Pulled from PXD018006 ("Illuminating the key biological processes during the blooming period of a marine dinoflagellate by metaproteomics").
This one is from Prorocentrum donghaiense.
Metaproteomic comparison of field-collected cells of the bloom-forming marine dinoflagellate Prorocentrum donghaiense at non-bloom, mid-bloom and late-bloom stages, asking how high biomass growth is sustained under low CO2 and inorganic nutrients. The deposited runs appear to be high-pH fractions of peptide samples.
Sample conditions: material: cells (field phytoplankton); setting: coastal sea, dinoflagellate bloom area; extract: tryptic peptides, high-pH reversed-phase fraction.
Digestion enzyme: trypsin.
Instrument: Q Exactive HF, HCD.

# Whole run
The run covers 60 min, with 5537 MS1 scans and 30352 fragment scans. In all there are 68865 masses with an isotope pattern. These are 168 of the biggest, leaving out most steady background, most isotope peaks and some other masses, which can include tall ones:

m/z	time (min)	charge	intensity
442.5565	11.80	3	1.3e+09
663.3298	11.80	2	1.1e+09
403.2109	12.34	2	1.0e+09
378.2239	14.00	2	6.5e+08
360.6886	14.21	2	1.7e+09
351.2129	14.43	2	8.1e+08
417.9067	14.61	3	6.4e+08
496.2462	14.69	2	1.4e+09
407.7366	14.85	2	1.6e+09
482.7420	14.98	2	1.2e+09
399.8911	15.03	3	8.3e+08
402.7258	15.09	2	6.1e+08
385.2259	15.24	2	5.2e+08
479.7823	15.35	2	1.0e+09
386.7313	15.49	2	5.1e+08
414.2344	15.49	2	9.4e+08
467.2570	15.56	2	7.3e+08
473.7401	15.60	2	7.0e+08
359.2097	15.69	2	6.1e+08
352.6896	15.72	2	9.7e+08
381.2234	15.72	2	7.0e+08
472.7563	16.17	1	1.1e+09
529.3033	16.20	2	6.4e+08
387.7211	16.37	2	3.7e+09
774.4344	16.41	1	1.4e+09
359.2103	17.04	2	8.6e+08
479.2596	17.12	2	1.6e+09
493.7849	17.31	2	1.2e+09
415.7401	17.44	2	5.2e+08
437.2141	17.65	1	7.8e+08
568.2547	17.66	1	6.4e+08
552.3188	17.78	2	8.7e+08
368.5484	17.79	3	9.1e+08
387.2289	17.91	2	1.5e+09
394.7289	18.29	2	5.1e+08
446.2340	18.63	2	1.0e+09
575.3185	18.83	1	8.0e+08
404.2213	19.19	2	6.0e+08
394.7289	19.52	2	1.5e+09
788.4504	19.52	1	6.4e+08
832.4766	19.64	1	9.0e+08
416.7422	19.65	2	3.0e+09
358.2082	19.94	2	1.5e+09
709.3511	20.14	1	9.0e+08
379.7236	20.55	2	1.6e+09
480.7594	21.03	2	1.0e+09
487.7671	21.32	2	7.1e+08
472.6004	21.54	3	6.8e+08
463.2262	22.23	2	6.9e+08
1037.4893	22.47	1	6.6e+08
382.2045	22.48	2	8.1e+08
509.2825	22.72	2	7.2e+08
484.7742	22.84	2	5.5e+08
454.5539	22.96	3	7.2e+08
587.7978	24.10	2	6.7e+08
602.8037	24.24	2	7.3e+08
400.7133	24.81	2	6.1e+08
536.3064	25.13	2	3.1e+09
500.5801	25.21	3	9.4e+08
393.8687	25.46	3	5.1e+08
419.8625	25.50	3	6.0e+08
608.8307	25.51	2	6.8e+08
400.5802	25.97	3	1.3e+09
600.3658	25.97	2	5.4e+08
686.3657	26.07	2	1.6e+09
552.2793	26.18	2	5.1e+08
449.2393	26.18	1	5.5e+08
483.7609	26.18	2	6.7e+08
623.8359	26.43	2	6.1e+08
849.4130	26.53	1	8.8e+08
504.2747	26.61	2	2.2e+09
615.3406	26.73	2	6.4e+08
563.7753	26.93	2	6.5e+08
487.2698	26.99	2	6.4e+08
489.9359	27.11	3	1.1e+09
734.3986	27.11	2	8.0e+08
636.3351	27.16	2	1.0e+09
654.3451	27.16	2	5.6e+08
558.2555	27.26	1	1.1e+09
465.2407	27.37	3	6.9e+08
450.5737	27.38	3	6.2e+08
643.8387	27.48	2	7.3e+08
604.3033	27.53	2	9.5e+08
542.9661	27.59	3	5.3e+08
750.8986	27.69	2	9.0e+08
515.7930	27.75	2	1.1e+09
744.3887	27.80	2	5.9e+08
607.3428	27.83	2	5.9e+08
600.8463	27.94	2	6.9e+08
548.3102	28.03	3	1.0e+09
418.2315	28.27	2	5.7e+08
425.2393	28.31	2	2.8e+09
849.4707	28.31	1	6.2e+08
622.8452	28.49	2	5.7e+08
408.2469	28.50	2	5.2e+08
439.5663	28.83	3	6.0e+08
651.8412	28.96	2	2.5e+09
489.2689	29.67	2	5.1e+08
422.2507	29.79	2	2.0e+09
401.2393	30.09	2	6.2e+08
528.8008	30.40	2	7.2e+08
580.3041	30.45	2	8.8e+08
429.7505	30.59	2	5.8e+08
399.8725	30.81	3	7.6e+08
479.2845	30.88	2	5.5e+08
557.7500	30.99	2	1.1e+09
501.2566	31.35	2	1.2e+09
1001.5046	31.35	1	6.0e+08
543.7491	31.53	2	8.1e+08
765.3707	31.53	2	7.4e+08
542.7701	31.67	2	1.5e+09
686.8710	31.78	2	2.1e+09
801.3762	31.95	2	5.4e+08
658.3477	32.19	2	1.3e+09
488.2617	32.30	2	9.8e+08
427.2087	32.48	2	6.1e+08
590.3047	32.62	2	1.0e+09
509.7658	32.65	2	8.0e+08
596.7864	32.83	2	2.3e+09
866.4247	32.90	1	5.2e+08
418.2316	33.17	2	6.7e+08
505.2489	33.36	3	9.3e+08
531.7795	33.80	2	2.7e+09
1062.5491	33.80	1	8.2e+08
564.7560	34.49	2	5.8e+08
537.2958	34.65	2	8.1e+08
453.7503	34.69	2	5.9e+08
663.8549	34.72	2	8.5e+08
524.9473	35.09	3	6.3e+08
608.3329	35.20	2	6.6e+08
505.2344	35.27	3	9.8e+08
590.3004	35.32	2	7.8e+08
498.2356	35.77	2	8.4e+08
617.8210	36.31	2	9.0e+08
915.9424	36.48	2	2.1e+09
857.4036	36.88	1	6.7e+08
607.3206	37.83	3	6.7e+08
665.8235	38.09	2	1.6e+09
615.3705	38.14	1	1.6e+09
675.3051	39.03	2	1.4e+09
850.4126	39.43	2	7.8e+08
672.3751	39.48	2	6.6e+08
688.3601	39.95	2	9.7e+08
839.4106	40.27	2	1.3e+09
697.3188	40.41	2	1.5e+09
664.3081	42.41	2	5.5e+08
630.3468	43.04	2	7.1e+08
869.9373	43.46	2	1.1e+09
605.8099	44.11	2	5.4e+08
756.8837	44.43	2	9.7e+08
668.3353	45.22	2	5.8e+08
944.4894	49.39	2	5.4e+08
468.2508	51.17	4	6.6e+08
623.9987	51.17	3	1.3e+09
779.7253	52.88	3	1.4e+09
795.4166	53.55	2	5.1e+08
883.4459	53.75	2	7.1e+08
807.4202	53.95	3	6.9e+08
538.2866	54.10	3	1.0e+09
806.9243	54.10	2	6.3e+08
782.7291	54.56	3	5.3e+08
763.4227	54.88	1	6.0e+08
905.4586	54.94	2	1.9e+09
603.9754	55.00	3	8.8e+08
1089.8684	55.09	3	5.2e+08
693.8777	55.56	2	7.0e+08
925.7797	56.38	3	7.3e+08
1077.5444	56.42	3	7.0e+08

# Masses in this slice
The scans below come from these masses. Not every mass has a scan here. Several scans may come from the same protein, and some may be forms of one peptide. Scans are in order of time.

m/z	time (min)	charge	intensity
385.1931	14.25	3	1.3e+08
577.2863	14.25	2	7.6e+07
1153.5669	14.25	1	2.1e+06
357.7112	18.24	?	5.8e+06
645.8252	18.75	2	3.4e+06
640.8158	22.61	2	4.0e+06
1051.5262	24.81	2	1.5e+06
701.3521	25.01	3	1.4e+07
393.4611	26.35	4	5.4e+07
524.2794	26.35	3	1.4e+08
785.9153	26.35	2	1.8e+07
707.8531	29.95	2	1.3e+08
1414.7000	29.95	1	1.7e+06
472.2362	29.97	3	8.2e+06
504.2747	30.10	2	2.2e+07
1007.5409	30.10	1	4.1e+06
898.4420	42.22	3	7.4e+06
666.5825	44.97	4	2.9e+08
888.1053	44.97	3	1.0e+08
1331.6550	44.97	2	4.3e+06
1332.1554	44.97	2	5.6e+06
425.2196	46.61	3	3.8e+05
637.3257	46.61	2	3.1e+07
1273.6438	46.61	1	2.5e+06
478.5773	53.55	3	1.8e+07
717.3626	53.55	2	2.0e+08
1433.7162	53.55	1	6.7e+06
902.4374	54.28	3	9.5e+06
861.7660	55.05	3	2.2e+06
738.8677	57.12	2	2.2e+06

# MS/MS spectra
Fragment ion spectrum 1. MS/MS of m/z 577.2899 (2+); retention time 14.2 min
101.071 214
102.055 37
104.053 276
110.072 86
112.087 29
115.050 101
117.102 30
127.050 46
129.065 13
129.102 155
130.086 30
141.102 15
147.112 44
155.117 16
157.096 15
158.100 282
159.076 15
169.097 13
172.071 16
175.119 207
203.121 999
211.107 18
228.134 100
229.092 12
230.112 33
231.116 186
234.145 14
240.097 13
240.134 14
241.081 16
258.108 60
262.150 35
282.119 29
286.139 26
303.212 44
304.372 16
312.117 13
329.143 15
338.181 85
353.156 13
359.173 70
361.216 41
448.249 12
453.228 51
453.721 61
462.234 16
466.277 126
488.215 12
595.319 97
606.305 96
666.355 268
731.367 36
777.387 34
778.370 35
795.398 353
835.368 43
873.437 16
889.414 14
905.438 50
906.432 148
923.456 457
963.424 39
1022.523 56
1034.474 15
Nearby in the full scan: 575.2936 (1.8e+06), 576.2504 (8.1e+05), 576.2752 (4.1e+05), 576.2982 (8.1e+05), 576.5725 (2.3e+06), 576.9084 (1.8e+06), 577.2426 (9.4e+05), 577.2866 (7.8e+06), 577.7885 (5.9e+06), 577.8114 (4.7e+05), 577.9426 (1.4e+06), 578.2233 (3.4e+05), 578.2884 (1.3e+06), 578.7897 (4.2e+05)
What each peak is: 101.071 is Imm-Q; 102.055 is Imm-E; 104.053 is Imm-M; 112.087 is Imm-R-NH3; 175.119 is y1; 203.121 is a2; 228.134 is internal VQ; 230.112 is internal QE-CO; 231.116 is b2; 240.097 is internal QE-H2O; 258.108 is internal QE; 329.143 is internal QEA; 338.181 is y2; 359.173 is b3; 453.228 is y7-H2O^2; 453.721 is y7-NH3^2; 462.234 is y7^2; 466.277 is y3; 488.215 is b4; 595.319 is y4; 666.355 is y5; 777.387 is y6-H2O; 778.370 is y6-NH3; 795.398 is y6; 905.438 is y7-H2O; 906.432 is y7-NH3; 923.456 is y7; 1022.523 is y8
Ranked matches: {"MVQEAEKYR": "99%"}
Source protein: Heat shock protein 70 (PCOR1329_LOCUS26384, A0ABN9S5Q2, Prorocentrum cordatum)

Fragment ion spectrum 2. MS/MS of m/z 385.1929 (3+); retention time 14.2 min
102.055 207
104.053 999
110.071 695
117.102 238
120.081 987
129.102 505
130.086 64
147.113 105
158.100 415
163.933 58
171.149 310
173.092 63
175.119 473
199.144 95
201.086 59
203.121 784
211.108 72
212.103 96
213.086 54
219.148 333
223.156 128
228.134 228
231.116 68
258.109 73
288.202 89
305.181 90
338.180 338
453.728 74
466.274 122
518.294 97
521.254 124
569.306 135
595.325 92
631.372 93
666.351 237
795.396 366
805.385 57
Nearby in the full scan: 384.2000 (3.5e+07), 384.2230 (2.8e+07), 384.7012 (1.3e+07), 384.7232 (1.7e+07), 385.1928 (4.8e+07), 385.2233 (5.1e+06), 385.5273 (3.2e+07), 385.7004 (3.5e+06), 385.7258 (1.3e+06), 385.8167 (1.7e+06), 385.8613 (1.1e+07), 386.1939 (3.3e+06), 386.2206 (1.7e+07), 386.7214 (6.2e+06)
Same neutral mass as scan 1, at another charge and at about the same time. Shared peaks include that scan's b2, y1, y2, y3, y4, y5 and y6.
What each peak is: 102.055 is Imm-E; 104.053 is Imm-M; 175.119 is y1; 203.121 is a2; 231.116 is b2; 338.180 is y2; 453.728 is y7-NH3^2; 466.274 is y3; 595.325 is y4; 666.351 is y5; 795.396 is y6
Ranked matches: {"MVQEAEKYR": "99%"}
Source protein: Heat shock protein 70 (PCOR1329_LOCUS26384, A0ABN9S5Q2, Prorocentrum cordatum)

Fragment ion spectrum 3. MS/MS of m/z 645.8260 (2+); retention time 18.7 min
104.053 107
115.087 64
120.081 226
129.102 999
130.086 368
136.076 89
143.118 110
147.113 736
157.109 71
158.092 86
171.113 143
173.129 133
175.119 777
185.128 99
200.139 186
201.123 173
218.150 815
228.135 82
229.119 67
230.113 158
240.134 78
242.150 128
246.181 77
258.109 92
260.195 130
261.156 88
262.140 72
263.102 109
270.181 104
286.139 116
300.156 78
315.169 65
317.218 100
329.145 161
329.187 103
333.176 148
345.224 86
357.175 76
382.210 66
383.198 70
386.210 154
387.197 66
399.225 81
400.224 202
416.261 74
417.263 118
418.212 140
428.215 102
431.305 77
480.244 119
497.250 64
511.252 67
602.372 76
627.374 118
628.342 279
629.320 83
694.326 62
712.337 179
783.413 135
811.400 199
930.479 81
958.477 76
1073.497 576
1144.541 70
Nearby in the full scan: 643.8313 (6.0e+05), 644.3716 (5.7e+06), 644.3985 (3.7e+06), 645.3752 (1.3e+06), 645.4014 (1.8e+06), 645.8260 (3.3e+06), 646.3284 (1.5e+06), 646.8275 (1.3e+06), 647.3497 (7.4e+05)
What each peak is: 120.081 is Imm-F; 129.102 is y1-H2O; 130.086 is y1-NH3; 147.113 is y1; 200.139 is y2-H2O; 201.123 is y2-NH3; 218.150 is y2; 315.169 is y3-H2O; 333.176 is y3; 480.244 is y4; 497.250 is b4; 694.326 is b6-H2O; 712.337 is b6; 783.413 is a7; 811.400 is b7; 930.479 is a8; 958.477 is b8; 1073.497 is b9; 1144.541 is b10
Ranked matches: {"RNPENTVFDAK": "99%"}
Source protein: Heat shock protein 70 (PCOR1329_LOCUS26384, A0ABN9S5Q2, Prorocentrum cordatum)

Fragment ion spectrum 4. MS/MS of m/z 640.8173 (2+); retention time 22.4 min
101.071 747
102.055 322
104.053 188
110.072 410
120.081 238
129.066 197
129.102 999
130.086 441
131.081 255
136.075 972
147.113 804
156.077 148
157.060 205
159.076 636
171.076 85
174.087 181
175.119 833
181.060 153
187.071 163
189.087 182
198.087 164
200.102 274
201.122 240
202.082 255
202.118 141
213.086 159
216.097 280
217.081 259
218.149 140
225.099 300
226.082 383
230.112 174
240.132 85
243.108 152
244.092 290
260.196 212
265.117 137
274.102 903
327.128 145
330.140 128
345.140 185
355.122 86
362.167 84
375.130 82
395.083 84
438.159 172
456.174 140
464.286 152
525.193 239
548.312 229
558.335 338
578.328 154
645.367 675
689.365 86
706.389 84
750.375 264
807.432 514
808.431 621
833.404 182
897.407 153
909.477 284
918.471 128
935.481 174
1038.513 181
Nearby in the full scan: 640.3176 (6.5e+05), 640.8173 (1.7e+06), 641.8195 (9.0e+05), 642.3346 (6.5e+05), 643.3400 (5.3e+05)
What each peak is: 101.071 is a1; 102.055 is Imm-E; 136.075 is Imm-Y; 175.119 is y1; 225.099 is b2-H2O; 226.082 is b2-NH3; 243.108 is b2; 327.128 is internal NET-H2O; 345.140 is internal NET; 355.122 is b3-NH3; 456.174 is b4-NH3; 558.335 is y5; 645.367 is y6; 808.431 is y7; 909.477 is y8; 1038.513 is y9
Ranked matches: {"QNETYSGINVR": "99%"}
Source protein: Vacuolar protein sorting-associated protein 26 (PCOR1329_LOCUS36353, A0ABN9T7I5, Prorocentrum cordatum)

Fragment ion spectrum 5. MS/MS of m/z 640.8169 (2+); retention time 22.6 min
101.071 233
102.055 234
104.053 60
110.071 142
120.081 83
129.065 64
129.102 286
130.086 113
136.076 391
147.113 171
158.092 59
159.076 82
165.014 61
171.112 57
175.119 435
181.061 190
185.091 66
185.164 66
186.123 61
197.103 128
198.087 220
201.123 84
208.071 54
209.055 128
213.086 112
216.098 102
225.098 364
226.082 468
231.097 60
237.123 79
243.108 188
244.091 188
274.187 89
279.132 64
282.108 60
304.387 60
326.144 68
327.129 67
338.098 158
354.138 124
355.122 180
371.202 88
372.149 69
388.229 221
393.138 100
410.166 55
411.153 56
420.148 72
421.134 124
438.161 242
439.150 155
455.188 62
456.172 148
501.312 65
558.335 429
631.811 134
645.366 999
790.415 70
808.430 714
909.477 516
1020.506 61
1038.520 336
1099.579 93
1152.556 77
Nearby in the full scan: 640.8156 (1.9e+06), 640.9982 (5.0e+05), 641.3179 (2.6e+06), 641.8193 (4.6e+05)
Same precursor as scan 4 and at about the same time. Recurring here: scan 4's b2, y1, y5, y6, y7, y8 and y9.
What each peak is: 101.071 is a1; 102.055 is Imm-E; 136.076 is Imm-Y; 158.092 is y1-NH3; 171.112 is internal GI; 175.119 is y1; 213.086 is internal ET-H2O; 216.098 is internal NE-CO; 225.098 is b2-H2O; 226.082 is b2-NH3; 231.097 is internal ET; 243.108 is b2; 244.091 is internal NE; 274.187 is y2; 354.138 is b3-H2O; 355.122 is b3-NH3; 371.202 is y3-NH3; 372.149 is b3; 388.229 is y3; 455.188 is b4-H2O; 456.172 is b4-NH3; 501.312 is y4; 558.335 is y5; 631.811 is parent-H2O^2; 645.366 is y6; 790.415 is y7-H2O; 808.430 is y7; 909.477 is y8; 1020.506 is y9-H2O; 1038.520 is y9; 1152.556 is y10
Ranked matches: {"QNETYSGINVR": "99%"}
Source protein: Vacuolar protein sorting-associated protein 26 (PCOR1329_LOCUS36353, A0ABN9T7I5, Prorocentrum cordatum)

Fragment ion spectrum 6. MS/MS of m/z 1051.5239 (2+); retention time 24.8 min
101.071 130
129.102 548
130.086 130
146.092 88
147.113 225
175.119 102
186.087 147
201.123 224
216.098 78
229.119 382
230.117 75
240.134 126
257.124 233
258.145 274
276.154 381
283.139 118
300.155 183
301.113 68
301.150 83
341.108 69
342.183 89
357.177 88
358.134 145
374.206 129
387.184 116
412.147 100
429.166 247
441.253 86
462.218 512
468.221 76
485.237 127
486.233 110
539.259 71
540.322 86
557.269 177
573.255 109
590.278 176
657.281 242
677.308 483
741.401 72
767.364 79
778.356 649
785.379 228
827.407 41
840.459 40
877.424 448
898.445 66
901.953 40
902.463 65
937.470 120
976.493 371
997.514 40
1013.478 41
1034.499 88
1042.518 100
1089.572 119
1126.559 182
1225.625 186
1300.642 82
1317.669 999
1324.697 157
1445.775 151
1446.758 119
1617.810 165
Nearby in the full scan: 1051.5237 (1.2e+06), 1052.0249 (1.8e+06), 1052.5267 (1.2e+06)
What each peak is: 101.071 is Imm-Q; 129.102 is y1-H2O; 130.086 is y1-NH3; 147.113 is y1; 186.087 is internal GQ; 201.123 is a2; 216.098 is internal SQ; 229.119 is b2; 257.124 is internal AGQ; 258.145 is y2-H2O; 276.154 is y2; 300.155 is b3; 301.113 is internal QGD; 301.150 is internal GDK; 342.183 is internal PMI; 357.177 is b4; 358.134 is internal GQGD; 387.184 is y3-H2O; 441.253 is internal PMIV; 462.218 is y4; 485.237 is b5; 540.322 is internal PMIVV; 573.255 is y5-NH3; 590.278 is y5; 657.281 is b7; 677.308 is y6; 767.364 is b8-H2O; 778.356 is y7; 785.379 is b8; 877.424 is y8; 901.953 is y17^2; 937.470 is y18^2; 976.493 is y9; 1013.478 is b10; 1042.518 is parent-H2O^2; 1089.572 is y10; 1126.559 is b11; 1225.625 is b12; 1300.642 is y12-NH3; 1317.669 is y12; 1324.697 is b13; 1445.775 is y13; 1617.810 is y15
Ranked matches: {"VEAGQGDKPMIVVTSQGEEK": "99%"}
Source protein: a variant or close relative of Heat shock protein 70 (PCOR1329_LOCUS26384, A0ABN9S5Q2, Prorocentrum cordatum)

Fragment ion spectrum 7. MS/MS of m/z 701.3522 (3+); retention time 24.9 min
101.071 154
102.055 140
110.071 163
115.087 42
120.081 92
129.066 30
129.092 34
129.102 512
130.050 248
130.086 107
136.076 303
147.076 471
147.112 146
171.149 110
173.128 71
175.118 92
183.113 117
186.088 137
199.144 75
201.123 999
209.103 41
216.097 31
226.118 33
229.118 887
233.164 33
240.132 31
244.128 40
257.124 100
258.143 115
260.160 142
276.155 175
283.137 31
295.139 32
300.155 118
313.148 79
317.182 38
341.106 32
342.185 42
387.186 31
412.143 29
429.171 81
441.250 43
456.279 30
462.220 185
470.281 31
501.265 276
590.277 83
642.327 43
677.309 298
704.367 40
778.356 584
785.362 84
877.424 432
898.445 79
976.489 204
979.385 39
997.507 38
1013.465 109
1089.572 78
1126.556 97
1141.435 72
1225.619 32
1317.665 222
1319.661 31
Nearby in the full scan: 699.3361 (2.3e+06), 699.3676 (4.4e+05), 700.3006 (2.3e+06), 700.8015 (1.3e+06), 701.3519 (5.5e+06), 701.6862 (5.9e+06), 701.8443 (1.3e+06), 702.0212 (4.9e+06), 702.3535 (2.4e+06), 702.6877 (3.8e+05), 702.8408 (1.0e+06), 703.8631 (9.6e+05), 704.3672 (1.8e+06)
Same neutral mass as scan 6, in a different charge state and at about the same time. The peaks in common include scan 6's y4, y5, y6, y7, y8, y9, y10 and y12.
What each peak is: 101.071 is Imm-Q; 102.055 is Imm-E; 129.066 is internal AG; 129.102 is y1-H2O; 130.086 is y1-NH3; 147.112 is y1; 171.149 is internal VV-CO; 186.088 is internal GQ; 199.144 is internal VV; 201.123 is a2; 216.097 is internal SQ; 229.118 is b2; 244.128 is internal DK; 257.124 is internal AGQ; 258.143 is y2-H2O; 276.155 is y2; 300.155 is b3; 342.185 is internal PMI; 387.186 is y3-H2O; 441.250 is internal PMIV; 462.220 is y4; 470.281 is internal KPMI; 590.277 is y5; 677.309 is y6; 704.367 is b14-H2O^2; 778.356 is y7; 877.424 is y8; 976.489 is y9; 1013.465 is b10; 1089.572 is y10; 1126.556 is b11; 1225.619 is b12; 1317.665 is y12
Ranked matches: {"VEAGQGDKPMIVVTSQGEEK": "99%"}
Source protein: a variant or close relative of Heat shock protein 70 (PCOR1329_LOCUS26384, A0ABN9S5Q2, Prorocentrum cordatum)

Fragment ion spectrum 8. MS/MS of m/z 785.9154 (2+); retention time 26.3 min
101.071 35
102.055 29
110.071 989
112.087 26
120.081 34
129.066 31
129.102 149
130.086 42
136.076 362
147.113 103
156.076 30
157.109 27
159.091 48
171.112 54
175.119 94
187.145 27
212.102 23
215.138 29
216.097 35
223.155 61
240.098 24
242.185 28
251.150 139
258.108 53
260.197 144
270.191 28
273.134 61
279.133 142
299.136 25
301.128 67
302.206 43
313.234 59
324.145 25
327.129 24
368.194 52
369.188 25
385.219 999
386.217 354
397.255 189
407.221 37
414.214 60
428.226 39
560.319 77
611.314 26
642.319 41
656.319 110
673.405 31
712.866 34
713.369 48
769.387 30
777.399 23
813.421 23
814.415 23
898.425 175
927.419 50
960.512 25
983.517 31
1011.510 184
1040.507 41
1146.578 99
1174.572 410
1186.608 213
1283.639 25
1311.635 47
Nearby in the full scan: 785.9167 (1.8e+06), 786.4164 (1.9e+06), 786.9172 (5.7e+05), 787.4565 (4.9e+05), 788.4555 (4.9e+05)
What each peak is: 102.055 is Imm-E; 110.071 is Imm-H; 112.087 is Imm-R-NH3; 129.102 is y1-H2O; 130.086 is y1-NH3; 136.076 is Imm-Y; 147.113 is y1; 223.155 is internal HL-CO; 242.185 is y2-H2O; 251.150 is internal HL; 260.197 is y2; 270.191 is b2; 273.134 is internal YH-CO; 301.128 is internal YH; 368.194 is b3-NH3; 385.219 is b3; 397.255 is y3; 414.214 is internal IYH; 560.319 is y4; 611.314 is b5; 642.319 is y11-H2O^2; 656.319 is b11^2; 673.405 is y5; 712.866 is b12^2; 713.369 is b12^2 M+1; 769.387 is b7; 777.399 is parent-NH3^2; 898.425 is b8; 960.512 is y8; 983.517 is a9; 1011.510 is b9; 1146.578 is a10; 1174.572 is b10; 1186.608 is y10; 1283.639 is a11; 1311.635 is b11
Ranked matches: {"RLDPETGEIYHLK": "99%"}
Source protein: UBC core domain-containing protein (PCOR1329_LOCUS61413, A0ABN9VYG2, Prorocentrum cordatum)

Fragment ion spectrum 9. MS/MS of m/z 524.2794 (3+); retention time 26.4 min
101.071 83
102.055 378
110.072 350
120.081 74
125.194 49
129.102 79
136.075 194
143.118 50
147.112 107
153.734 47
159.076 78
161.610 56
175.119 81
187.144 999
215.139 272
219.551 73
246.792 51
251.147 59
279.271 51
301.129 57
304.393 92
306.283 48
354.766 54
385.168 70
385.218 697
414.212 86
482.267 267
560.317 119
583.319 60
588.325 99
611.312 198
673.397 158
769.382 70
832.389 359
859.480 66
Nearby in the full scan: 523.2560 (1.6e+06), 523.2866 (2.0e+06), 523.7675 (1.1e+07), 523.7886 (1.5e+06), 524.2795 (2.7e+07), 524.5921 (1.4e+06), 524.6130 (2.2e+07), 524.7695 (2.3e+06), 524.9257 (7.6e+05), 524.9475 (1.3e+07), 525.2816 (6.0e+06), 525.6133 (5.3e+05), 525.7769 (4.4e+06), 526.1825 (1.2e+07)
Same neutral mass as scan 8, at another charge and at about the same time. The peaks in common include scan 8's b3, b5, b7, y1, y4 and y5.
What each peak is: 102.055 is Imm-E; 110.072 is Imm-H; 129.102 is y1-H2O; 136.075 is Imm-Y; 147.112 is y1; 385.168 is internal PETG; 385.218 is b3; 414.212 is internal IYH; 482.267 is b4; 560.317 is y4; 583.319 is a5; 611.312 is b5; 673.397 is y5; 769.382 is b7
Ranked matches: {"RLDPETGEIYHLK": "99%"}
Source protein: UBC core domain-containing protein (PCOR1329_LOCUS61413, A0ABN9VYG2, Prorocentrum cordatum)

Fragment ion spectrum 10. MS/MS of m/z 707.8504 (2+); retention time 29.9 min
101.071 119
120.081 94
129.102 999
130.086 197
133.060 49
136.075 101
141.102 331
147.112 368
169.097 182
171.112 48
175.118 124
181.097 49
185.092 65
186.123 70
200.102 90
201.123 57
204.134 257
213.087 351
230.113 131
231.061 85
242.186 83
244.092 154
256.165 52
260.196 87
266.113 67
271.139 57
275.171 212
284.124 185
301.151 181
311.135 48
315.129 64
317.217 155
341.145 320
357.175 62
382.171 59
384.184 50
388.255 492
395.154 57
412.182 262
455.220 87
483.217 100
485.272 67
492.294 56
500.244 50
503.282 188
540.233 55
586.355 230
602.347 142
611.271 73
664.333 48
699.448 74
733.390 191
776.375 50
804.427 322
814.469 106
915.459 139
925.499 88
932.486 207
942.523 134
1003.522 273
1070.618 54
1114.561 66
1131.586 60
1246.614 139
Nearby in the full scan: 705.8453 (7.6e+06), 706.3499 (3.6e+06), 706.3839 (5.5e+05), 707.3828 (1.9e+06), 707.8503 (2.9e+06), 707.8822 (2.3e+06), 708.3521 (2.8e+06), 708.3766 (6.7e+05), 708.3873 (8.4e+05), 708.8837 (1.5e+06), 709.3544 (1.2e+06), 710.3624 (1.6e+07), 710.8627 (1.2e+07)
What each peak is: 101.071 is Imm-Q; 129.102 is y1-H2O; 130.086 is y1-NH3; 141.102 is a2; 147.112 is y1; 169.097 is b2; 171.112 is internal GL; 185.092 is internal PD-CO; 200.102 is internal QA; 213.087 is internal PD; 242.186 is y2-H2O; 244.092 is internal DQ; 260.196 is y2; 266.113 is b3-H2O; 271.139 is internal AQA; 284.124 is b3; 315.129 is internal DQA; 317.217 is y3; 341.145 is internal PDQ; 357.175 is internal DAGL; 384.184 is a4; 388.255 is y4; 395.154 is b4-NH3; 412.182 is b4; 483.217 is b5; 485.272 is y5-H2O; 503.282 is y5; 602.347 is y6; 611.271 is b6; 733.390 is y7; 804.427 is y8; 915.459 is y9-NH3; 932.486 is y9; 1003.522 is y10; 1114.561 is y11-NH3; 1131.586 is y11; 1246.614 is y12
Ranked matches: {"APDQAQAMVDAGLK": "99%"}
Source protein: UBC core domain-containing protein (PCOR1329_LOCUS61413, A0ABN9VYG2, Prorocentrum cordatum)

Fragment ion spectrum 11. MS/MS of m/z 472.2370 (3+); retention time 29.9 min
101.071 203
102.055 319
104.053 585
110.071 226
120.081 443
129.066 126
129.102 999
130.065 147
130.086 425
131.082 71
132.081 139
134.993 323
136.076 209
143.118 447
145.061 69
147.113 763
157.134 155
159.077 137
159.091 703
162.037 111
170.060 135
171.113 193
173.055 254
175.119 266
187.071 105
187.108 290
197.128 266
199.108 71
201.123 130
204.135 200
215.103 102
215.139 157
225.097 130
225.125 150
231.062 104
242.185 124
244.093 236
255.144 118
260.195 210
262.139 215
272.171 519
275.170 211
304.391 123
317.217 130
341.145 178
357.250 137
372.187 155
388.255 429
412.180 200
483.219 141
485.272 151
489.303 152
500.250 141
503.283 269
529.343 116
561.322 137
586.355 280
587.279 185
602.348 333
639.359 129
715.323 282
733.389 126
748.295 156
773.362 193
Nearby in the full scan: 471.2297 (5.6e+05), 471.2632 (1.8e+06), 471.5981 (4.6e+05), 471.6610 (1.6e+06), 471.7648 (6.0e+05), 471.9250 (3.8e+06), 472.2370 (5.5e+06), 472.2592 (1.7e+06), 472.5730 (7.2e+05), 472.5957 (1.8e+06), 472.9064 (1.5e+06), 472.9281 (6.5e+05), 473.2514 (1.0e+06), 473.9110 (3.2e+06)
The same neutral mass as scan 10, in a different charge state and at about the same time. Recurring here: scan 10's b5, y1, y2, y3, y4, y5, y6 and y7.
What each peak is: 101.071 is Imm-Q; 104.053 is Imm-M; 129.102 is y1-H2O; 130.086 is y1-NH3; 147.113 is y1; 242.185 is y2-H2O; 244.093 is internal DAG; 260.195 is y2; 317.217 is y3; 341.145 is internal PDQ; 388.255 is y4; 412.180 is b4; 483.219 is b5; 485.272 is y5-H2O; 503.283 is y5; 602.348 is y6; 733.389 is y7
Ranked matches: {"APDQAQAMVDAGLK": "99%"}
Source protein: UBC core domain-containing protein (PCOR1329_LOCUS61413, A0ABN9VYG2, Prorocentrum cordatum)

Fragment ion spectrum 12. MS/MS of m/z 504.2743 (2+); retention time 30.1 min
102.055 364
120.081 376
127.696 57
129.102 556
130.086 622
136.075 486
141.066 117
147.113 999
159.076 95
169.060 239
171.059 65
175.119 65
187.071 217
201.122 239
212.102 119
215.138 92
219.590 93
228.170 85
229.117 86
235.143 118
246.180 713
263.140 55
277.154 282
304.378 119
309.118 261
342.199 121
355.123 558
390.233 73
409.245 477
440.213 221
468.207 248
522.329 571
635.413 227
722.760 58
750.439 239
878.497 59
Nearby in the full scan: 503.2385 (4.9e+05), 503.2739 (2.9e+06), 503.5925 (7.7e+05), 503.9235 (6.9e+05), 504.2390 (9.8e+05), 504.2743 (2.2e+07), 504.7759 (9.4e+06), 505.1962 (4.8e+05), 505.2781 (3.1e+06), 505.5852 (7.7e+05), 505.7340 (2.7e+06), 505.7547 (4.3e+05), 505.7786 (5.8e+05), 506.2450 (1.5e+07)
What each peak is: 102.055 is a1; 129.102 is y1-H2O; 130.086 is y1-NH3; 136.075 is Imm-Y; 147.113 is y1; 159.076 is a2; 169.060 is b2-H2O; 187.071 is b2; 201.122 is internal DI-CO; 228.170 is y2-H2O; 229.117 is internal DI; 235.143 is internal YV-CO; 246.180 is y2; 263.140 is internal YV; 277.154 is internal LY; 355.123 is b4-H2O; 409.245 is y3; 468.207 is b5-H2O; 522.329 is y4; 635.413 is y5; 750.439 is y6; 878.497 is y8
Ranked matches: {"EGADILYVK": "99%"}
Source protein: Peptidase S49 domain-containing protein (PCOR1329_LOCUS81109, A0ABN9Y263, Prorocentrum cordatum)

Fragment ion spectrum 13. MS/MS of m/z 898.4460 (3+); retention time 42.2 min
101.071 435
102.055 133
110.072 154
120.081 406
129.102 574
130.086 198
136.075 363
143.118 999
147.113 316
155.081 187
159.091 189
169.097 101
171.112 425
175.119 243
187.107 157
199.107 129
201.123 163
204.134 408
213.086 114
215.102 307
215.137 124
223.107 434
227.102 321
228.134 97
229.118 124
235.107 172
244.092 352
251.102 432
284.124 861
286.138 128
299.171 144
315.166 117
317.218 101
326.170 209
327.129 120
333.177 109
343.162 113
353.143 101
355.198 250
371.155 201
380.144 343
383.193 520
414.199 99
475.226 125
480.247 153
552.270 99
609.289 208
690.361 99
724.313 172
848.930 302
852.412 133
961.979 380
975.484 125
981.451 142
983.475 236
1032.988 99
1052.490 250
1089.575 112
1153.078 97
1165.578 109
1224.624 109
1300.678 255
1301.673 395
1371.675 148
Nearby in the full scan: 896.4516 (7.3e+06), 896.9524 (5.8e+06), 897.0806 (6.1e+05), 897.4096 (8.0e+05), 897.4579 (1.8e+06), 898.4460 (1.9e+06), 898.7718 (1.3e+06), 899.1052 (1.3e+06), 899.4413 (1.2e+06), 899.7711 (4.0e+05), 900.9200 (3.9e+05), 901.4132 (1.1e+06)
What each peak is: 101.071 is Imm-Q; 102.055 is Imm-E; 120.081 is Imm-F; 129.102 is y1-H2O; 130.086 is y1-NH3; 147.113 is y1; 159.091 is Imm-W; 187.107 is y2-NH3; 204.134 is y2; 315.166 is y3-H2O; 333.177 is y3; 343.162 is internal VQD; 414.199 is internal VQDA; 480.247 is y4; 609.289 is y5; 690.361 is b12-H2O^2; 724.313 is y6; 852.412 is y7; 975.484 is y16^2; 981.451 is y8; 1032.988 is y17^2; 1052.490 is y9; 1165.578 is y10
Ranked matches: {"VVQDALDWLDKNQLAEKDEFEGK at M+3": "45%", "VVQ[+0.9840]DALDWLDKNQLAEKDEFEGK at M+2": "45%", "VVQDALDWLDKN[+0.9840]QLAEKDEFEGK at M+2": "5%"}
Either deamidation, or the instrument picked a heavier isotope.
Source protein: a variant or close relative of Heat shock protein 70 (PCOR1329_LOCUS26384, A0ABN9S5Q2, Prorocentrum cordatum)

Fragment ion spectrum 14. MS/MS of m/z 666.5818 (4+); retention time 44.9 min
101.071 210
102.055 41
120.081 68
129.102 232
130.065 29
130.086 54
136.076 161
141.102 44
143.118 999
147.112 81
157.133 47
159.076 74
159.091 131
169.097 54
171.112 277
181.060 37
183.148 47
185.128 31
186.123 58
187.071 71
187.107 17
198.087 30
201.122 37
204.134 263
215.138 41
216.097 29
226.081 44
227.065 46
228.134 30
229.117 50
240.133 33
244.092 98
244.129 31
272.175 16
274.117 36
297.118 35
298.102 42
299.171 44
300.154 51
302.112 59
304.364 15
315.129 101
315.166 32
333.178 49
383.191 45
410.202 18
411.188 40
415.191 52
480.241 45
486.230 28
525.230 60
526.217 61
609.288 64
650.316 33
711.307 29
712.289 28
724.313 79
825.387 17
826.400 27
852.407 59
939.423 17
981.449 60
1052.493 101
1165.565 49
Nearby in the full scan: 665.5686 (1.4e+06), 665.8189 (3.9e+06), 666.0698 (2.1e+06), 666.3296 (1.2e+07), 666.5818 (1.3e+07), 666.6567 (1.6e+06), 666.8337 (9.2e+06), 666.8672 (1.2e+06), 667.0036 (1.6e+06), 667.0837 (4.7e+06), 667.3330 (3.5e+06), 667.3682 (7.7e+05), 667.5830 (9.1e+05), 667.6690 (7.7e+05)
What each peak is: 101.071 is Imm-Q; 102.055 is Imm-E; 120.081 is Imm-F; 129.102 is y1-H2O; 130.086 is y1-NH3; 143.118 is a2; 147.112 is y1; 157.133 is internal AL-CO; 159.076 is internal DA-CO; 159.091 is Imm-W; 171.112 is b2; 185.128 is internal AL; 186.123 is y2-H2O; 187.071 is internal DA; 187.107 is y2-NH3; 201.122 is internal LD-CO; 204.134 is y2; 216.097 is internal QD-CO; 228.134 is internal VQ; 229.117 is internal LD; 244.092 is internal QD; 244.129 is internal DK; 274.117 is internal DW-CO; 299.171 is b3; 300.154 is internal DAL; 302.112 is internal DW; 315.129 is internal QDA; 315.166 is y3-H2O; 333.178 is y3; 480.241 is y4; 486.230 is internal ALDW; 609.288 is y5; 724.313 is y6; 852.407 is y7; 981.449 is y8; 1052.493 is y9; 1165.565 is y10
Ranked matches: {"AVQDALDWLDKNQLAEKDEFEGK at M+1": "95%"}
Source protein: Heat shock protein 70 (PCOR1329_LOCUS26384, A0ABN9S5Q2, Prorocentrum cordatum)

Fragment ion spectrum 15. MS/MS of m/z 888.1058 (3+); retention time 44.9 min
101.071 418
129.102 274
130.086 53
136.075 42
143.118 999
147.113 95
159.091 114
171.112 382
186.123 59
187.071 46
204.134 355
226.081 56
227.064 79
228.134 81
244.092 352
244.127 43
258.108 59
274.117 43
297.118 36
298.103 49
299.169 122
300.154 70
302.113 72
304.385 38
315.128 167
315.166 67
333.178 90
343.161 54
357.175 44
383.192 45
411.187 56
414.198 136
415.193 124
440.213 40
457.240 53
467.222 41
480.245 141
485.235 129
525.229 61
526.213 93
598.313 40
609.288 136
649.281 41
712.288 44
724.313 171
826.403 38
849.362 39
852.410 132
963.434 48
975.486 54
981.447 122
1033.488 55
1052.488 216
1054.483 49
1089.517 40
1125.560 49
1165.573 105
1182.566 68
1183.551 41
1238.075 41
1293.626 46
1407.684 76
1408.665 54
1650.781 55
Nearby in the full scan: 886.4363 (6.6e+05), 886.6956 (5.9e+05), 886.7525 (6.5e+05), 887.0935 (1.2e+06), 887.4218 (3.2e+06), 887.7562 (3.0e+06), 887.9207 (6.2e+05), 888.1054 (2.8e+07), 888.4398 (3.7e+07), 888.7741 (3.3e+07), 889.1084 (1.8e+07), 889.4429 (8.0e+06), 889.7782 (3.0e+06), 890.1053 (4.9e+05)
What each peak is: 101.071 is Imm-Q; 129.102 is y1-H2O; 130.086 is y1-NH3; 143.118 is a2; 147.113 is y1; 159.091 is Imm-W; 171.112 is b2; 186.123 is y2-H2O; 187.071 is internal DA; 204.134 is y2; 228.134 is internal VQ; 244.092 is internal QD; 244.127 is internal DK; 274.117 is internal DW-CO; 299.169 is b3; 300.154 is internal DAL; 302.113 is internal DW; 315.128 is internal QDA; 315.166 is y3-H2O; 333.178 is y3; 343.161 is internal VQD; 414.198 is b4; 457.240 is a5; 467.222 is b5-H2O; 480.245 is y4; 485.235 is b5; 598.313 is b6; 609.288 is y5; 724.313 is y6; 852.410 is y7; 963.434 is y8-H2O; 975.486 is y16^2; 981.447 is y8; 1052.488 is y9; 1165.573 is y10; 1182.566 is y20^2; 1238.075 is y21-NH3^2; 1293.626 is y11; 1407.684 is y12; 1650.781 is y14
Ranked matches: {"AVQDALDWLDKNQLAEKDEFEGK": "99%"}
Source protein: Heat shock protein 70 (PCOR1329_LOCUS26384, A0ABN9S5Q2, Prorocentrum cordatum)

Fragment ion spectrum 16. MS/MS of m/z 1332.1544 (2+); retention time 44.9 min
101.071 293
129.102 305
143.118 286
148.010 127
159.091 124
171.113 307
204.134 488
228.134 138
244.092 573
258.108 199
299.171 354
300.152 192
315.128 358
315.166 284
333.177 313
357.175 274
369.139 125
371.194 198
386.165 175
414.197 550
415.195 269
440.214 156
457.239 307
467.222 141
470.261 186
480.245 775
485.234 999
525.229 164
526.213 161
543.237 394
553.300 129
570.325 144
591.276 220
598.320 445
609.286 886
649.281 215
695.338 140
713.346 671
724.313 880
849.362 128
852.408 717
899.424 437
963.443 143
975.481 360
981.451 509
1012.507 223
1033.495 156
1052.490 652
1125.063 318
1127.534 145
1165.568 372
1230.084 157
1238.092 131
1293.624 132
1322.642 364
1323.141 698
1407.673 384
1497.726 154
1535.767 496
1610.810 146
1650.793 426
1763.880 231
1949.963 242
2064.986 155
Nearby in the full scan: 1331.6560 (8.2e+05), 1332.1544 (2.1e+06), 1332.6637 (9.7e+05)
What each peak is: 101.071 is Imm-Q; 129.102 is y1-H2O; 143.118 is a2; 159.091 is Imm-W; 171.113 is b2; 204.134 is y2; 228.134 is internal VQ; 244.092 is internal QD; 299.171 is b3; 315.128 is internal QDA; 315.166 is y3-H2O; 333.177 is y3; 414.197 is b4; 415.195 is internal LDW; 457.239 is a5; 467.222 is b5-H2O; 480.245 is y4; 485.234 is b5; 570.325 is a6; 591.276 is y5-H2O; 598.320 is b6; 609.286 is y5; 695.338 is b7-H2O; 713.346 is b7; 724.313 is y6; 852.408 is y7; 899.424 is b8; 963.443 is y8-H2O; 975.481 is y16^2; 981.451 is y8; 1012.507 is b9; 1052.490 is y9; 1125.063 is y19^2; 1127.534 is b10; 1165.568 is y10; 1230.084 is b21^2; 1238.092 is y21-NH3^2; 1293.624 is y11; 1322.642 is parent-H2O^2; 1323.141 is parent-NH3^2; 1407.673 is y12; 1497.726 is b13; 1535.767 is y13; 1610.810 is b14; 1650.793 is y14; 1763.880 is y15; 1949.963 is y16; 2064.986 is y17
Ranked matches: {"AVQDALDWLDKNQLAEKDEFEGK at M+1": "99%"}
Source protein: Heat shock protein 70 (PCOR1329_LOCUS26384, A0ABN9S5Q2, Prorocentrum cordatum)

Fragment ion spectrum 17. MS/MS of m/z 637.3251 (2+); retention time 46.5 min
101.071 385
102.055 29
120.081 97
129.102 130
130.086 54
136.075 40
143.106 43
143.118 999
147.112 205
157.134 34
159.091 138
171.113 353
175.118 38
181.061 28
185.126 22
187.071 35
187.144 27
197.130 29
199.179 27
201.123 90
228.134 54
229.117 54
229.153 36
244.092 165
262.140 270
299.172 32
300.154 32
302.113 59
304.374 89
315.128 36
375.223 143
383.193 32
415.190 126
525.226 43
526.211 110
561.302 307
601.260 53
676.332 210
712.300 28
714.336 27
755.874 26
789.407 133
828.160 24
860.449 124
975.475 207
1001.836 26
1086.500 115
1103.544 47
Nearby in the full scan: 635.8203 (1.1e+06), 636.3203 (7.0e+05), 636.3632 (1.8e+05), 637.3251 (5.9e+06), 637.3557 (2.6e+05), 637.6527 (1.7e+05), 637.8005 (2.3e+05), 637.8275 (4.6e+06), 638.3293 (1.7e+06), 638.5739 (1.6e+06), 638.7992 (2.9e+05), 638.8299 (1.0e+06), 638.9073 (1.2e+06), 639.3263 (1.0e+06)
Relative to scan 15, the neutral mass is about 1388.66 Da lighter. Recurring here: that scan's b2, b3 and y1.
What each peak is: 101.071 is Imm-Q; 129.102 is y1-H2O; 130.086 is y1-NH3; 143.118 is a2; 147.112 is y1; 157.134 is internal AL-CO; 159.091 is Imm-W; 171.113 is b2; 185.126 is internal AL; 187.071 is internal DA; 201.123 is internal LD-CO; 228.134 is internal VQ; 229.117 is internal LD; 244.092 is internal QD; 262.140 is y2; 299.172 is b3; 300.154 is internal DAL; 302.113 is internal DW; 315.128 is internal QDA; 375.223 is y3; 561.302 is y4; 676.332 is y5; 789.407 is y6; 860.449 is y7; 975.475 is y8; 1086.500 is y9-NH3; 1103.544 is y9
Ranked matches: {"AVQDALDWLDK": "99%"}
Source protein: Heat shock protein 70 (PCOR1329_LOCUS26384, A0ABN9S5Q2, Prorocentrum cordatum)

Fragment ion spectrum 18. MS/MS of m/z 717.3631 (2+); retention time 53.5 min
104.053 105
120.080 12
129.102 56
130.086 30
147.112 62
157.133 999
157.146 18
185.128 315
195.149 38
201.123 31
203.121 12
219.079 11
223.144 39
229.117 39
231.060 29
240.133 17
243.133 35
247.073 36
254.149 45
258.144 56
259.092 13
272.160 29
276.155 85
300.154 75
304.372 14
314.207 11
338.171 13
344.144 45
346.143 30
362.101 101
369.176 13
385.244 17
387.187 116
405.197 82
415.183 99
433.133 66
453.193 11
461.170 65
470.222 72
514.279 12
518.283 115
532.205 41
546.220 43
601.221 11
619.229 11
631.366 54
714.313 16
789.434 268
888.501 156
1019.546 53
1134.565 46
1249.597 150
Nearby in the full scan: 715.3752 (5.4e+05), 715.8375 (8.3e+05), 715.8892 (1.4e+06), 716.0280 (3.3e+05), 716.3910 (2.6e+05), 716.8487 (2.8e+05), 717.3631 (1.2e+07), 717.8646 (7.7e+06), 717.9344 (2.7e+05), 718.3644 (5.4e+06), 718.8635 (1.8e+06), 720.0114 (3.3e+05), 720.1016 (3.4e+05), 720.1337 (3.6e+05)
What each peak is: 104.053 is Imm-M; 129.102 is y1-H2O; 130.086 is y1-NH3; 147.112 is y1; 157.133 is a2; 185.128 is b2; 201.123 is internal SL; 219.079 is internal DM-CO; 229.117 is internal ID; 231.060 is internal DD; 243.133 is internal LE; 247.073 is internal DM; 258.144 is y2-H2O; 259.092 is internal EE; 272.160 is a3; 276.155 is y2; 300.154 is b3; 314.207 is internal SLL; 344.144 is internal IDD; 346.143 is internal DMV; 362.101 is internal DDM; 385.244 is internal ASLL; 387.187 is y3-H2O; 405.197 is y3; 415.183 is b4; 461.170 is internal DDMV; 518.283 is y4; 546.220 is b5; 631.366 is y5; 789.434 is y7; 888.501 is y8; 1019.546 is y9; 1134.565 is y10; 1249.597 is y11
Ranked matches: {"AIDDMVASLLEEK": "99%"}
Source protein: Cytochrome b5 heme-binding domain-containing protein (PCOR1329_LOCUS17516, A0ABN9R4H5, Prorocentrum cordatum)

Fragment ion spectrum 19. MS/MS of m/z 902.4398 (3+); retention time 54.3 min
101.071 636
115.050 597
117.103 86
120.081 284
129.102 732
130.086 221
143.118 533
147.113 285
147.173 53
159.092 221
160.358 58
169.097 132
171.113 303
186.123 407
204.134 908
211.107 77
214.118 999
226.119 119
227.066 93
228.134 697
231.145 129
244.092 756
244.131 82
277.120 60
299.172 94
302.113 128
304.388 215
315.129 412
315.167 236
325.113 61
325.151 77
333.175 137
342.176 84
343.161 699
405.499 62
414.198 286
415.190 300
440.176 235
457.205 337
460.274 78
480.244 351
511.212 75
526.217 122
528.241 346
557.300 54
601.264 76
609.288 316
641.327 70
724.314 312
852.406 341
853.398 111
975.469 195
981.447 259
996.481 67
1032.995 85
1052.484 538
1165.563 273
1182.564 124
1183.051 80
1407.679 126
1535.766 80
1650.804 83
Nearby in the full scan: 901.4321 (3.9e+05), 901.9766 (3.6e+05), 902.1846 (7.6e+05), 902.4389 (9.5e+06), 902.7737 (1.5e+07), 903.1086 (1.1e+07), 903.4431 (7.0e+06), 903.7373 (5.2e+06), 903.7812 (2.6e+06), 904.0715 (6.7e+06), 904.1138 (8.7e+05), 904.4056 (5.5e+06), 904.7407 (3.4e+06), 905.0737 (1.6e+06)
Against scan 15, the neutral mass is about 43.00 Da heavier. Recurring here: that scan's y7, y8, y9, y10, y12, y14, y16^2 and y20^2. Shifted by that mass: that scan's b2 to 214.118, b3 to 342.176, b4 to 457.205, b5 to 528.241, b6 to 641.327.
What each peak is: 101.071 is Imm-Q; 115.050 is b1; 120.081 is Imm-F; 129.102 is y1-H2O; 130.086 is y1-NH3; 147.113 is y1; 159.092 is Imm-W; 186.123 is a2; 204.134 is y2; 214.118 is b2; 228.134 is internal VQ; 244.092 is internal QD; 244.131 is internal DK; 277.120 is internal EF; 302.113 is internal DW; 315.129 is internal QDA; 315.167 is y3-H2O; 325.151 is b3-NH3; 333.175 is y3; 342.176 is b3; 343.161 is internal VQD; 414.198 is internal VQDA; 440.176 is b4-NH3; 457.205 is b4; 480.244 is y4; 511.212 is b5-NH3; 528.241 is b5; 609.288 is y5; 641.327 is b6; 724.314 is y6; 852.406 is y7; 975.469 is y16^2; 981.447 is y8; 1032.995 is y17^2; 1052.484 is y9; 1165.563 is y10; 1182.564 is y20^2; 1407.679 is y12; 1535.766 is y13; 1650.804 is y14
Ranked matches: {"[+43.0058]-AVQDALDWLDKNQLAEKDEFEGK": "85%"}
Source protein: Heat shock protein 70 (PCOR1329_LOCUS26384, A0ABN9S5Q2, Prorocentrum cordatum)

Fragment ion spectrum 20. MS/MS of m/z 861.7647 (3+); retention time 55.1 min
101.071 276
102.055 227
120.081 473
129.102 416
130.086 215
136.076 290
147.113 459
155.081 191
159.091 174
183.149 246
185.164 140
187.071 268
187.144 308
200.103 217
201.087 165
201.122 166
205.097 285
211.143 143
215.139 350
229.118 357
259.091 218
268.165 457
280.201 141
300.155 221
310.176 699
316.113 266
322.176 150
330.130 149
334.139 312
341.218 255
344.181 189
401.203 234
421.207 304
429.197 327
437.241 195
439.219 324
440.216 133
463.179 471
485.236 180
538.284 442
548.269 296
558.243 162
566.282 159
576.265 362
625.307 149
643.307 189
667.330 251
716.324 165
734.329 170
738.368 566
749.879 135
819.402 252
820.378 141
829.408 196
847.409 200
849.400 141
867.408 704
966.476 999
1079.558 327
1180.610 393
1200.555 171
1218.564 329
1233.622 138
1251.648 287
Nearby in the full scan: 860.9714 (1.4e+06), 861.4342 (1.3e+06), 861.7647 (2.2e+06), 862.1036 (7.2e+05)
What each peak is: 101.071 is Imm-Q; 102.055 is Imm-E; 120.081 is Imm-F; 129.102 is y1-H2O; 130.086 is y1-NH3; 136.076 is Imm-Y; 147.113 is y1; 187.071 is internal GE; 201.087 is internal EA; 201.122 is internal VE-CO; 205.097 is b2; 229.118 is internal VE; 259.091 is internal EE; 300.155 is internal EIG; 310.176 is y2; 316.113 is internal GEE; 330.130 is internal EAE; 334.139 is b3; 421.207 is y3-H2O; 429.197 is internal GEEI; 439.219 is y3; 463.179 is b4; 538.284 is y4; 548.269 is a5; 576.265 is b5; 667.330 is y5; 738.368 is y6; 849.400 is y7-H2O; 867.408 is y7; 966.476 is y8; 1079.558 is y9
Ranked matches: {"FGEEIGALGDEQLAALVEAEVEYK at M+3": "98%"}
Source protein: Peptidase S49 domain-containing protein (PCOR1329_LOCUS81109, A0ABN9Y263, Prorocentrum cordatum)

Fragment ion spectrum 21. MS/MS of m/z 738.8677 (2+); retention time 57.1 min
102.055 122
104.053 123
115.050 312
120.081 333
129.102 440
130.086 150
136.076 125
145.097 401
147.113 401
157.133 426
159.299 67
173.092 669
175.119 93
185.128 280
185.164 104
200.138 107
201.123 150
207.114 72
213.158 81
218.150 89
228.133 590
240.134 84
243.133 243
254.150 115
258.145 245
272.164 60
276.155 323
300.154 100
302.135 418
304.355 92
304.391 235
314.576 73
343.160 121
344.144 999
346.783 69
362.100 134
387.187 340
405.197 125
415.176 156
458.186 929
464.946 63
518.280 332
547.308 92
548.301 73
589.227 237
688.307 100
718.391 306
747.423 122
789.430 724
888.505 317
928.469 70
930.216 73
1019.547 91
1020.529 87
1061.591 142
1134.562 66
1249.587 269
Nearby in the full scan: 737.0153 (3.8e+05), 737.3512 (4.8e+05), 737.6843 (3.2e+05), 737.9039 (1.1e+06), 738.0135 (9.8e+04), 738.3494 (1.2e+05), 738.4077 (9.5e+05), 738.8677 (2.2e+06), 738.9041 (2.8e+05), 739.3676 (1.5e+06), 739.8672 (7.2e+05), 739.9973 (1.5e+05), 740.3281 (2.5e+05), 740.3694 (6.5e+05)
Relative to scan 18, the neutral mass is about 43.01 Da heavier. Shared peaks include scan 18's y2, y3, y4, y7, y8, y9, y10 and y11. Moved by the same mass: scan 18's b2 to 228.133, b3 to 343.160, b4 to 458.186, b5 to 589.227.
What each peak is: 102.055 is Imm-E; 104.053 is Imm-M; 115.050 is b1; 129.102 is y1-H2O; 130.086 is y1-NH3; 147.113 is y1; 200.138 is a2; 201.123 is internal SL; 228.133 is b2; 243.133 is internal LE; 258.145 is y2-H2O; 276.155 is y2; 343.160 is b3; 344.144 is internal IDD; 362.100 is internal DDM; 387.187 is y3-H2O; 405.197 is y3; 458.186 is b4; 518.280 is y4; 589.227 is b5; 688.307 is b6; 718.391 is y6; 789.430 is y7; 888.505 is y8; 1019.547 is y9; 1134.562 is y10; 1249.587 is y11
Ranked matches: {"[+43.0058]-AIDDMVASLLEEK": "90%"}
Source protein: Cytochrome b5 heme-binding domain-containing protein (PCOR1329_LOCUS17516, A0ABN9R4H5, Prorocentrum cordatum)

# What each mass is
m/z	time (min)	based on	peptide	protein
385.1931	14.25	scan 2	MVQEAEKYR	Heat shock protein 70 (A0ABN9S5Q2)
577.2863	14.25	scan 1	MVQEAEKYR	Heat shock protein 70 (A0ABN9S5Q2)
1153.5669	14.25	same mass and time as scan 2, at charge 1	MVQEAEKYR	Heat shock protein 70 (A0ABN9S5Q2)
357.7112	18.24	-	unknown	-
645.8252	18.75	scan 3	RNPENTVFDAK	Heat shock protein 70 (A0ABN9S5Q2)
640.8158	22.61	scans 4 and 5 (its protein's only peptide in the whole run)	QNETYSGINVR	Vacuolar protein sorting-associated protein 26 (A0ABN9T7I5) (rests on one peptide)
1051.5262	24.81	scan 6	VEAGQGDKPMIVVTSQGEEK	a variant or close relative of Heat shock protein 70 (A0ABN9S5Q2)
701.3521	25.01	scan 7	VEAGQGDKPMIVVTSQGEEK	a variant or close relative of Heat shock protein 70 (A0ABN9S5Q2)
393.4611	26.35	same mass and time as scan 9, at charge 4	RLDPETGEIYHLK	UBC core domain-containing protein (A0ABN9VYG2)
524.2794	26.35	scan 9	RLDPETGEIYHLK	UBC core domain-containing protein (A0ABN9VYG2)
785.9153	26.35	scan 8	RLDPETGEIYHLK	UBC core domain-containing protein (A0ABN9VYG2)
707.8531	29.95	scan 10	APDQAQAMVDAGLK	UBC core domain-containing protein (A0ABN9VYG2)
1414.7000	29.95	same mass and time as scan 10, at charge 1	APDQAQAMVDAGLK	UBC core domain-containing protein (A0ABN9VYG2)
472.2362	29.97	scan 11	APDQAQAMVDAGLK	UBC core domain-containing protein (A0ABN9VYG2)
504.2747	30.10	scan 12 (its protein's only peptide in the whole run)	EGADILYVK	Peptidase S49 domain-containing protein (A0ABN9Y263) (rests on one peptide)
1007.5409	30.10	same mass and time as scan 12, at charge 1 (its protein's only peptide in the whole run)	EGADILYVK	Peptidase S49 domain-containing protein (A0ABN9Y263) (rests on one peptide)
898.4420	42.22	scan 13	VVQDALDWLDKNQLAEKDEFEGK at M+3 (uncertain)	a variant or close relative of Heat shock protein 70 (A0ABN9S5Q2)
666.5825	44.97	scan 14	AVQDALDWLDKNQLAEKDEFEGK at M+1	Heat shock protein 70 (A0ABN9S5Q2)
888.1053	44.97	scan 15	AVQDALDWLDKNQLAEKDEFEGK	Heat shock protein 70 (A0ABN9S5Q2)
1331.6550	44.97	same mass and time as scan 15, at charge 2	AVQDALDWLDKNQLAEKDEFEGK	Heat shock protein 70 (A0ABN9S5Q2)
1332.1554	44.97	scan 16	AVQDALDWLDKNQLAEKDEFEGK at M+1	Heat shock protein 70 (A0ABN9S5Q2)
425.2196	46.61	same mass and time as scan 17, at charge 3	AVQDALDWLDK	Heat shock protein 70 (A0ABN9S5Q2)
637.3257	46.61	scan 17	AVQDALDWLDK	Heat shock protein 70 (A0ABN9S5Q2)
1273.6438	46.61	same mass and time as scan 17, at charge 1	AVQDALDWLDK	Heat shock protein 70 (A0ABN9S5Q2)
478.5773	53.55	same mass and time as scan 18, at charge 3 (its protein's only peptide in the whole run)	AIDDMVASLLEEK	Cytochrome b5 heme-binding domain-containing protein (A0ABN9R4H5) (rests on one peptide)
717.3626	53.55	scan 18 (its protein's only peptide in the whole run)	AIDDMVASLLEEK	Cytochrome b5 heme-binding domain-containing protein (A0ABN9R4H5) (rests on one peptide)
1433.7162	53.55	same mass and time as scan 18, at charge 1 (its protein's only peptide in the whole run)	AIDDMVASLLEEK	Cytochrome b5 heme-binding domain-containing protein (A0ABN9R4H5) (rests on one peptide)
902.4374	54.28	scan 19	[+43.0058]-AVQDALDWLDKNQLAEKDEFEGK	Heat shock protein 70 (A0ABN9S5Q2)
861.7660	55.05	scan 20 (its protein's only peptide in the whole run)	FGEEIGALGDEQLAALVEAEVEYK at M+3	Peptidase S49 domain-containing protein (A0ABN9Y263) (rests on one peptide)
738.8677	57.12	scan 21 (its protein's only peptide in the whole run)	[+43.0058]-AIDDMVASLLEEK	Cytochrome b5 heme-binding domain-containing protein (A0ABN9R4H5) (rests on one peptide)

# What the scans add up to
- Scans 1, 2, 3, 6, 7, 13, 14, 15, 16, 17 and 19: 6 peptides of Heat shock protein 70 (PCOR1329_LOCUS26384, A0ABN9S5Q2, Prorocentrum cordatum) or of its close relatives.
- Scans 8, 9, 10 and 11: 2 peptides of UBC core domain-containing protein (PCOR1329_LOCUS61413, A0ABN9VYG2, Prorocentrum cordatum). These scans cover residues 442-455 and 477-489 of its 1033 residues.
- Scans 12 and 20: 2 peptides of Peptidase S49 domain-containing protein (PCOR1329_LOCUS81109, A0ABN9Y263, Prorocentrum cordatum). These scans cover residues 20-43 and 406-414 of its 489 residues.